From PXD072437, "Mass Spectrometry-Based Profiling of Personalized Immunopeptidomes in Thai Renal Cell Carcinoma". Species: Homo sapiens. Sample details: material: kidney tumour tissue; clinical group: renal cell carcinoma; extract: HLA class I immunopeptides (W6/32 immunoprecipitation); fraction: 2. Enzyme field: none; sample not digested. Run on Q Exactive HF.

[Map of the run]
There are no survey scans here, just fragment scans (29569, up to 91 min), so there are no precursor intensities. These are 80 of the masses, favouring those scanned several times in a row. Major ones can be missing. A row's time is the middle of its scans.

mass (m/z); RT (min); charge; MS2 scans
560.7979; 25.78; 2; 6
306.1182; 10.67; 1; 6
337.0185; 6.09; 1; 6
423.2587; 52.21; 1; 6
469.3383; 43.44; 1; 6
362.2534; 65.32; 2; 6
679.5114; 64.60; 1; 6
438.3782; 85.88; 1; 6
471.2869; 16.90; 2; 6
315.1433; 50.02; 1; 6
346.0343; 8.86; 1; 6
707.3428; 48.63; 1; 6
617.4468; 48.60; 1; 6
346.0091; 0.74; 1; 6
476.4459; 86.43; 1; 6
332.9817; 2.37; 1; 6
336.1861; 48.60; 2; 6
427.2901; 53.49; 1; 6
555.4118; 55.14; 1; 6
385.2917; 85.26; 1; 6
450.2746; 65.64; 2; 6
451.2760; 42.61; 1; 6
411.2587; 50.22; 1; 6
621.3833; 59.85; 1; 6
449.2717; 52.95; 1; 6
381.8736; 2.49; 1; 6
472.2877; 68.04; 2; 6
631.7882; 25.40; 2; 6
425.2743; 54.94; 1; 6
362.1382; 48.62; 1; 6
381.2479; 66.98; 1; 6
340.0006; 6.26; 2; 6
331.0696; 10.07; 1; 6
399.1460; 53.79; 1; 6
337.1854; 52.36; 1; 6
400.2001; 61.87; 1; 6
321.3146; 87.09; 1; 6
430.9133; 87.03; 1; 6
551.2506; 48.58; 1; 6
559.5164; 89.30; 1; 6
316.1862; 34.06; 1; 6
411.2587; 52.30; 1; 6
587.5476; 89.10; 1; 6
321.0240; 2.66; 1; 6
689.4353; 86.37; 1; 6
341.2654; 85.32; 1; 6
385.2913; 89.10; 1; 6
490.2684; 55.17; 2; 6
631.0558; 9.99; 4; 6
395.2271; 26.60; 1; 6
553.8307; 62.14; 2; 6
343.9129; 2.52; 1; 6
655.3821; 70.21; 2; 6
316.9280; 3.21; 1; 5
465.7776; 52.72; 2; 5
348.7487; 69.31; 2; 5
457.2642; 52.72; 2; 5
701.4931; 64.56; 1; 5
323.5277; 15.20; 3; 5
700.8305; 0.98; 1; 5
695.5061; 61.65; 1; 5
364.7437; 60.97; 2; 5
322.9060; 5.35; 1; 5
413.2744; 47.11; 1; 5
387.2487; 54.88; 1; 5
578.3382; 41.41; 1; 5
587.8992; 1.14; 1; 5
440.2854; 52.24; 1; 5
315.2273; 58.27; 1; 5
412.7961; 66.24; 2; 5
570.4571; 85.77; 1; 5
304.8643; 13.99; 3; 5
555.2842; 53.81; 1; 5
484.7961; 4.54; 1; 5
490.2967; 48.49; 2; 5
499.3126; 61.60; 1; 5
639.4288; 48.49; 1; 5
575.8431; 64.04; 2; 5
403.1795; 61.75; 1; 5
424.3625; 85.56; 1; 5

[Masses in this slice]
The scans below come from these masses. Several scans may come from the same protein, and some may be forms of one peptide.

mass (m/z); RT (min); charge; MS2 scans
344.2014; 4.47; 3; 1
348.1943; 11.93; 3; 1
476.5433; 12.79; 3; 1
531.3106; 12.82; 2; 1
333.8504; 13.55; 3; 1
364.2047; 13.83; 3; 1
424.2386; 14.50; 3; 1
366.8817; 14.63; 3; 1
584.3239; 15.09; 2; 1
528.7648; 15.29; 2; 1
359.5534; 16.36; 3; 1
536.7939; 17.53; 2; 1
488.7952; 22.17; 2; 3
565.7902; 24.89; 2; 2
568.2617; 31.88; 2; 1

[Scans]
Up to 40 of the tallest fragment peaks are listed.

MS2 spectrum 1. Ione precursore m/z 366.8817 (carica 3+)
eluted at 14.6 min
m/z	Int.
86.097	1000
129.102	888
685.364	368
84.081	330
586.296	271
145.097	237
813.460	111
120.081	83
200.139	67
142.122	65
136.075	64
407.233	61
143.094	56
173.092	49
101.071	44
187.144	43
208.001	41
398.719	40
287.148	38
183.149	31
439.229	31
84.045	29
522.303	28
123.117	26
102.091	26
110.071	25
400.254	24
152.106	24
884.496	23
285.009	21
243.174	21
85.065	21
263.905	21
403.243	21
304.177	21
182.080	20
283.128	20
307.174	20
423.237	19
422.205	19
Proposed sequence: LTAKVFRTY (0.99)
Fragment assignments: immonium K-NH3 at 84.081, immonium L/I at 86.097, immonium F at 120.081, immonium Y at 136.075, internal-TA-CO at 145.097, internal-TA at 173.092, y1 at 182.080, a2 at 187.144, internal-AK at 200.139, y2 at 283.128, internal-FR at 304.177, y6-NH3(2+) at 398.719, internal-TAKV at 400.254, internal-VFR at 403.243, y6(2+) at 407.233, y3-NH3 at 422.205, y3 at 439.229, y4 at 586.296, y5 at 685.364, y6 at 813.460, y7 at 884.496

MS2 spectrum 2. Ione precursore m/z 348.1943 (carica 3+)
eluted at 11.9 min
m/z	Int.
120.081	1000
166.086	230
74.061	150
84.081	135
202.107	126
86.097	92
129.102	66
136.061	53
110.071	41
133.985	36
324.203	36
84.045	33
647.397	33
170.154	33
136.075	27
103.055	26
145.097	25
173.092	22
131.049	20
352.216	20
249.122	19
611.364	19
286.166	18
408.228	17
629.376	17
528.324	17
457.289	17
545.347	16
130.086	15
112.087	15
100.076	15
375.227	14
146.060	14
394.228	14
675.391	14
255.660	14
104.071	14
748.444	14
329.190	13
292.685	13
Proposed sequence: ATRKAFTTF (0.99)
Fragment assignments: immonium T at 74.061, immonium K-NH3 at 84.081, immonium R-NH3 at 112.087, immonium F at 120.081, a2 at 145.097, y1 at 166.086, b2 at 173.092, y2-H2O at 249.122, b5-H2O(2+) at 255.660, b3 at 329.190, b4 at 457.289, b5 at 528.324, a6 at 647.397, b6 at 675.391

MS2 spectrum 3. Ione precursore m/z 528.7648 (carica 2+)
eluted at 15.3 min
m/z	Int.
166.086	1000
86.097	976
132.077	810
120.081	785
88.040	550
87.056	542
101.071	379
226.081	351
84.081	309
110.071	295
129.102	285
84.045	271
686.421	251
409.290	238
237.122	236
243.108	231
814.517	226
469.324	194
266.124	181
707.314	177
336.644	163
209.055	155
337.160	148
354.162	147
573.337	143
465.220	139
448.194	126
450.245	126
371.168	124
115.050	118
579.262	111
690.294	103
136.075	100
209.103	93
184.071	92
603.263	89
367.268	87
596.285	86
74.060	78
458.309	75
Proposed sequence: NQQAHQLAF (0.99)
Fragment assignments: immonium Q-NH3 at 84.045, immonium L/I at 86.097, a1 at 87.056, immonium Q at 101.071, immonium H at 110.071, immonium F at 120.081, y1 at 166.086, internal-AH at 209.103, b2-NH3 at 226.081, y2 at 237.122, b2 at 243.108, internal-HQ at 266.124, internal-QAH at 337.160, b6(2+) at 354.162, b3 at 371.168, internal-AHQL at 450.245, internal-QQAH at 465.220, b5 at 579.262, b6-NH3 at 690.294, b6 at 707.314

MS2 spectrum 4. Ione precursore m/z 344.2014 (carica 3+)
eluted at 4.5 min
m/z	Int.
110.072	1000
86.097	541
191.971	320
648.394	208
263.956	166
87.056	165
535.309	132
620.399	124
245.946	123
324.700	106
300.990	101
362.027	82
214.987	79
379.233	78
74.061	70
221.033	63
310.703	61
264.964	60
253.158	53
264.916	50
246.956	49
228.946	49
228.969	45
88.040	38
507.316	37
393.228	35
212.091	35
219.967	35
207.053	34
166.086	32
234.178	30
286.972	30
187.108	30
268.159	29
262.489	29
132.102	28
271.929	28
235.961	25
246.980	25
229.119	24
Proposed sequence: HRAGLLHNI (0.95)
Fragment assignments: immonium L/I at 86.097, immonium N at 87.056, immonium H at 110.072, y1 at 132.102, y2-NH3 at 229.119, b5(2+) at 268.159, b6(2+) at 324.700, b7(2+) at 393.228, a5 at 507.316, b5 at 535.309, a6 at 620.399, b6 at 648.394

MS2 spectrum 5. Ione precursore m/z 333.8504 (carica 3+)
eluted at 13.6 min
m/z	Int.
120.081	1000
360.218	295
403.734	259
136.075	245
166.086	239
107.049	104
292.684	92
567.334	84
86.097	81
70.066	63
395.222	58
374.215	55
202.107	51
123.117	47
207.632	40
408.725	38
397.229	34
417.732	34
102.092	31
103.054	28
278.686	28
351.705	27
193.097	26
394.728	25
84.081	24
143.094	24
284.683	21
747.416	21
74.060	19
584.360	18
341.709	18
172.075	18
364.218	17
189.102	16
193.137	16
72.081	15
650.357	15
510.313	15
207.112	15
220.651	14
Proposed sequence: RTRIGYSF (0.95)
Fragment assignments: immonium T at 74.060, immonium L/I at 86.097, immonium F at 120.081, immonium Y at 136.075, y1 at 166.086, b3(2+) at 207.632, b5(2+) at 292.684, b6(2+) at 374.215, b3-NH3 at 397.229, b7-H2O(2+) at 408.725, b7(2+) at 417.732, b4-NH3 at 510.313, b5-NH3 at 567.334, b5 at 584.360, b6 at 747.416

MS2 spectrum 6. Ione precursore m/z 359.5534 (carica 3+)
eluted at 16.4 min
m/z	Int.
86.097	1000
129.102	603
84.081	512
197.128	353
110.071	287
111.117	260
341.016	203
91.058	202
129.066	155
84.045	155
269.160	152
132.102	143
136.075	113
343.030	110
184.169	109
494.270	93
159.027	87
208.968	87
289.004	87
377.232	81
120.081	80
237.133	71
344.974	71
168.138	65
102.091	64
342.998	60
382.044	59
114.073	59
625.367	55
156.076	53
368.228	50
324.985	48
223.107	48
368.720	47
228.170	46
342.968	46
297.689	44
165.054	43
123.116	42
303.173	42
Proposed sequence: [Gln->pyro-Glu]-QIVKEKVHL (0.99)
Fragment assignments: a1 at 84.045, immonium K-NH3 at 84.081, immonium L/I at 86.097, immonium H at 110.071, y1 at 132.102, a2 at 197.128, y2 at 269.160, y3 at 368.228, y6-NH3(2+) at 368.720, y6(2+) at 377.232, internal-EKVH at 494.270, y5 at 625.367

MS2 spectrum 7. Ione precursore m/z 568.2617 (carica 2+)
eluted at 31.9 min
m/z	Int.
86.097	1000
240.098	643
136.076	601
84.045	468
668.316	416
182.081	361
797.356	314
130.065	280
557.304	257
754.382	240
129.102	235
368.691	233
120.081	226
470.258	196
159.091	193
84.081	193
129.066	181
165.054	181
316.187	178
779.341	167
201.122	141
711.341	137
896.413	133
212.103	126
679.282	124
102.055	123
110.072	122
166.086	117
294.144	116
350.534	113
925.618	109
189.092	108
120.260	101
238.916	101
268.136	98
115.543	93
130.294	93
Proposed sequence: [Gln->pyro-Glu]-QQVESRWGY (0.99)
Fragment assignments: a1 at 84.045, immonium E at 102.055, immonium Y at 136.076, immonium W at 159.091, y1 at 182.081, a2 at 212.103, b2 at 240.098, y5 at 668.316, b6 at 711.341, y6-H2O at 779.341, y6 at 797.356

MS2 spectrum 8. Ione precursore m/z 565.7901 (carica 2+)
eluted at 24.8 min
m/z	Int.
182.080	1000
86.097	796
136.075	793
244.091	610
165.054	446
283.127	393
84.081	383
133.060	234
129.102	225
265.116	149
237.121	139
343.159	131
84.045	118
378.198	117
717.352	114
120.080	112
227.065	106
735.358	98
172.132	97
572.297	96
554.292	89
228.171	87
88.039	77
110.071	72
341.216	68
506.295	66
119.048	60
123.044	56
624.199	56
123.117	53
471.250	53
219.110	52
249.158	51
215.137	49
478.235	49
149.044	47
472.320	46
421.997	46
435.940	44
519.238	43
Proposed sequence: DQVKTYITY (0.99)
Fragment assignments: immonium Q-NH3 at 84.045, immonium K-NH3 at 84.081, immonium L/I at 86.097, a1 at 88.039, immonium Y at 136.075, y1 at 182.080, internal-IT at 215.137, b2-NH3 at 227.065, internal-VK at 228.171, b2 at 244.091, y2-H2O at 265.116, y2 at 283.127, b3 at 343.159, y3-H2O at 378.198, b4 at 471.250, internal-KTYI at 506.295, b5-H2O at 554.292, b5 at 572.297, b6-H2O at 717.352, b6 at 735.358

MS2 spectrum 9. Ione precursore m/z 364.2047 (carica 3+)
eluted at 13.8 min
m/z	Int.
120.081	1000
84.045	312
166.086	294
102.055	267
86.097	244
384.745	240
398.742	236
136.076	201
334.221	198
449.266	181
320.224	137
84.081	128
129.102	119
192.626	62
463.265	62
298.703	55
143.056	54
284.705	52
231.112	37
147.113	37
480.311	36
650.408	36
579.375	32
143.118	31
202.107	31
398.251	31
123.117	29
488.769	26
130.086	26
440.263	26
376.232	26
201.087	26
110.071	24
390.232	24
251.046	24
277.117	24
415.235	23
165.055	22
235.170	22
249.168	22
Proposed sequence: RARIVAEEF (0.99)
Fragment assignments: immonium E-H2O at 84.045, immonium L/I at 86.097, immonium E at 102.055, immonium F at 120.081, y1 at 166.086, b3(2+) at 192.626, internal-AE at 201.087, b4(2+) at 249.168, y2-H2O at 277.117, b5(2+) at 298.703, b6(2+) at 334.221, b7-NH3(2+) at 390.232, b7(2+) at 398.742, b8(2+) at 463.265, b5-NH3 at 579.375, b6-NH3 at 650.408

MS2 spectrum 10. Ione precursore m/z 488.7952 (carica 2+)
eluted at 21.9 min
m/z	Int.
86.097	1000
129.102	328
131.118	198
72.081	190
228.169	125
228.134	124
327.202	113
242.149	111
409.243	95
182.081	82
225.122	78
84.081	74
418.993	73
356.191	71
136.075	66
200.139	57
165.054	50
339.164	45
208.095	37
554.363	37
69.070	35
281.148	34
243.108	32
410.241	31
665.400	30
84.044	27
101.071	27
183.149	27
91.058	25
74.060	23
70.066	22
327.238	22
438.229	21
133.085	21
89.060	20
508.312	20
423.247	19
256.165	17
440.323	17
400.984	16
Proposed sequence: IQNLVKVY (0.99)
Fragment assignments: immonium V at 72.081, immonium Q-NH3 at 84.044, immonium K-NH3 at 84.081, immonium L/I at 86.097, immonium Q at 101.071, immonium Y at 136.075, y1 at 182.081, internal-NL-CO at 200.139, b2-NH3 at 225.122, internal-NL at 228.134, internal-VK at 228.169, b2 at 242.149, internal-QN at 243.108, y2 at 281.148, internal-NLV at 327.202, internal-VKV at 327.238, b3-NH3 at 339.164, b3 at 356.191, y3 at 409.243, internal-LVKV at 440.323, y4 at 508.312

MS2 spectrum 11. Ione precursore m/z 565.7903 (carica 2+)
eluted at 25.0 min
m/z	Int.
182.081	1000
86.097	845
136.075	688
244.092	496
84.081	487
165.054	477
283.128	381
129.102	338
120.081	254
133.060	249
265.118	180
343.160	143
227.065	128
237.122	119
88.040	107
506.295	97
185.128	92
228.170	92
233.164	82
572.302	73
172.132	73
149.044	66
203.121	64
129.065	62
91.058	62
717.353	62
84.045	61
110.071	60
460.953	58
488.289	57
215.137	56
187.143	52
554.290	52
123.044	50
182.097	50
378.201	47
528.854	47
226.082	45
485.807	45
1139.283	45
Same precursor as scan 8 and at about the same time. Recurring here: scan 8's b2, b3, b5, y1 and y2.
Proposed sequence: DQVKTYITY (0.99)
Fragment assignments: immonium Q-NH3 at 84.045, immonium K-NH3 at 84.081, immonium L/I at 86.097, a1 at 88.040, immonium Y at 136.075, y1 at 182.081, internal-IT-CO at 187.143, internal-IT at 215.137, b2-H2O at 226.082, b2-NH3 at 227.065, internal-VK at 228.170, b2 at 244.092, y2-H2O at 265.118, y2 at 283.128, b3 at 343.160, y3-H2O at 378.201, internal-KTYI at 506.295, b5-H2O at 554.290, b5 at 572.302, b6-H2O at 717.353

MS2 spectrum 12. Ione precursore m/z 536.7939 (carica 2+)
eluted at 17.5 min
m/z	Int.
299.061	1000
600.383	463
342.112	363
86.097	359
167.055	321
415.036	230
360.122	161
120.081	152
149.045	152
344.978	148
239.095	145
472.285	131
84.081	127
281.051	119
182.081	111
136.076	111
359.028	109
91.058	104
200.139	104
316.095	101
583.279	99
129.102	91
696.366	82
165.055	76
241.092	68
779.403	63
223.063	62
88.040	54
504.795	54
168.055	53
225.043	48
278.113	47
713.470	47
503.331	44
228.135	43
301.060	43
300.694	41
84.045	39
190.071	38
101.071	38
Proposed sequence: [Gln->pyro-Glu]-QTM[Oxidation]LPSIRK (0.90)
Fragment assignments: a1 at 84.045, immonium K-NH3 at 84.081, immonium L/I at 86.097, immonium Q at 101.071, y1-H2O at 129.102, y5(2+) at 300.694, b3-H2O at 342.112, b3 at 360.122, y4 at 503.331, prec-CH4SO(2+) at 504.795, y5 at 600.383, y6 at 713.470

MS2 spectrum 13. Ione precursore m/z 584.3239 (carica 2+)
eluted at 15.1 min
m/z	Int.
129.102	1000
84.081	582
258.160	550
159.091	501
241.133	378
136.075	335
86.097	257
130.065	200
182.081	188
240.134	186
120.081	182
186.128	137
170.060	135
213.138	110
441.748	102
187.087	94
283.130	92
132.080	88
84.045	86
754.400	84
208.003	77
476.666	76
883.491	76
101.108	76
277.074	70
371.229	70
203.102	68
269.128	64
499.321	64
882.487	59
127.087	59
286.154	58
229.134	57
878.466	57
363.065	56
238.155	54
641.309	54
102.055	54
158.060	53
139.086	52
Proposed sequence: WVKLEKTTY (0.99)
Fragment assignments: immonium E-H2O at 84.045, immonium K-NH3 at 84.081, immonium L/I at 86.097, immonium K at 101.108, immonium E at 102.055, immonium Y at 136.075, immonium W at 159.091, y1 at 182.081, a2 at 258.160, y2 at 283.130, b2 at 286.154, internal-KLE at 371.229, y7(2+) at 441.748, internal-KLEK at 499.321, y5 at 641.309, y6 at 754.400, y7 at 882.487

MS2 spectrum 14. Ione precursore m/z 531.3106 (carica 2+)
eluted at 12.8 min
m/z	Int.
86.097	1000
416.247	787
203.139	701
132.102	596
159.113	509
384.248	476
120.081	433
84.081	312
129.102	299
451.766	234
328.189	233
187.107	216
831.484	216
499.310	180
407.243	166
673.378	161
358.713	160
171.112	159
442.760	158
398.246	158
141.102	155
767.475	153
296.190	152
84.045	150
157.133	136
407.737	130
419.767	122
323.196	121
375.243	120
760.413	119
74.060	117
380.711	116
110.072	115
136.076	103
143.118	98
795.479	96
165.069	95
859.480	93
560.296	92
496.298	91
Proposed sequence: M[Oxidation]QRKLSVAL (0.80); alternatively M[Oxidation]QRKLSVAI (0.20)
Fragment assignments (first sequence): immonium Q-NH3 at 84.045, immonium K-NH3 at 84.081, immonium L/I at 86.097, y1 at 132.102, y2 at 203.139, b5-H2O(2+) at 328.189, b6(2+) at 380.711, b4-CH4SO at 496.298, prec-CH4SO(2+) at 499.310, b4 at 560.296, b5 at 673.378, b6 at 760.413, b7-CH4SO at 795.479, a7 at 831.484, b7 at 859.480

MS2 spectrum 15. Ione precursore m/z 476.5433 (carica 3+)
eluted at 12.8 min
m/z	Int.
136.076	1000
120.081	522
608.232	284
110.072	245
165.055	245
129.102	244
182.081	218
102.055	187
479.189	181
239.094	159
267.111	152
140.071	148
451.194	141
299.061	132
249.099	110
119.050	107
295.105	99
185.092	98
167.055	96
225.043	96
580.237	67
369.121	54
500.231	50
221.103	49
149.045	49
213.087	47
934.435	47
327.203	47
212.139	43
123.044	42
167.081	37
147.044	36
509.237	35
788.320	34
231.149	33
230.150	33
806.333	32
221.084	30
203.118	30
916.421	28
Proposed sequence: ETEHEPTKM[Oxidation]FY (0.60); alternatively another sequence or form (0.40)
Fragment assignments: a1 at 102.055, immonium H at 110.072, immonium F at 120.081, immonium Y at 136.076, y1 at 182.081, internal-TK-H2O at 212.139, b2-H2O at 213.087, internal-TK at 230.150, b4(2+) at 249.099, internal-EH at 267.111, internal-PTK at 327.203, b4-H2O at 479.189, b5-H2O at 608.232, b7-H2O at 806.333, b8-H2O at 934.435

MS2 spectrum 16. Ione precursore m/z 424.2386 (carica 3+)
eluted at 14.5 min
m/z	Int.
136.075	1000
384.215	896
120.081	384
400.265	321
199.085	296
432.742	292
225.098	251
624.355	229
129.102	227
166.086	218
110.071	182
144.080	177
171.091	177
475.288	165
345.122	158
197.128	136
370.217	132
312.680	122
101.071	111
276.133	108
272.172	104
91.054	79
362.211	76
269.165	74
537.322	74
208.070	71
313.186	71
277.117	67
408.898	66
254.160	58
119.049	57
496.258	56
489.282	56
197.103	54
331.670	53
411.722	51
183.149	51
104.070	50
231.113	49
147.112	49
Proposed sequence: RTRPAANPIQF (0.90)
Fragment assignments: immonium Q at 101.071, immonium F at 120.081, y1 at 166.086, y2-H2O at 276.133, y2-NH3 at 277.117, b7(2+) at 384.215, b8(2+) at 432.742, b9(2+) at 489.282

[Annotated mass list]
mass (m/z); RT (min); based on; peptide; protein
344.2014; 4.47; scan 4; HRAGLLHNI; PRKDC
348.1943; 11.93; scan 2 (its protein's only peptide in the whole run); ATRKAFTTF; ITPR1 (rests on one peptide)
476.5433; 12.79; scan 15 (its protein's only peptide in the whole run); ETEHEPTKM[Oxidation]FY (uncertain); PBRM1, if the peptide is right (rests on one peptide)
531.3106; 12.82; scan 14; M[Oxidation]QRKLSVAL (I or L uncertain); ABCA1 (or a close relative)
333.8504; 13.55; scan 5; RTRIGYSF; UTP6
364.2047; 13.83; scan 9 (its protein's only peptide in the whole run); RARIVAEEF; ARPC4 (rests on one peptide)
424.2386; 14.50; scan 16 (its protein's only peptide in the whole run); RTRPAANPIQF; RRM1 (rests on one peptide)
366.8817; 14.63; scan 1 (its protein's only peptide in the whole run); LTAKVFRTY; TOP1MT (or a close relative) (rests on one peptide)
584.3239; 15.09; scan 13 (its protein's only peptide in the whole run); WVKLEKTTY; NUDT5 (rests on one peptide)
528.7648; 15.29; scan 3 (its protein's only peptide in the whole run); NQQAHQLAF; COG7 (rests on one peptide)
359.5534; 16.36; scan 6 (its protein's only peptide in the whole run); [Gln->pyro-Glu]-QIVKEKVHL; TXLNG (rests on one peptide)
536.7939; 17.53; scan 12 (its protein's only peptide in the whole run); [Gln->pyro-Glu]-QTM[Oxidation]LPSIRK; HECTD1 (rests on one peptide)
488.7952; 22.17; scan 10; IQNLVKVY; ABCA1
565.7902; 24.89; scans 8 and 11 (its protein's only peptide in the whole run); DQVKTYITY; SORCS3 (rests on one peptide)
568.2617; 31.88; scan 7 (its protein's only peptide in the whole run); [Gln->pyro-Glu]-QQVESRWGY; BTBD1 (or a close relative) (rests on one peptide)

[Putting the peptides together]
- Scans 10 and 14: 2 peptides of Phospholipid-transporting ATPase ABCA1 (ABCA1, O95477). These scans cover residues 901-908 and 1037-1045 of its 2261 residues. 1 of the peptides could also come from a close relative.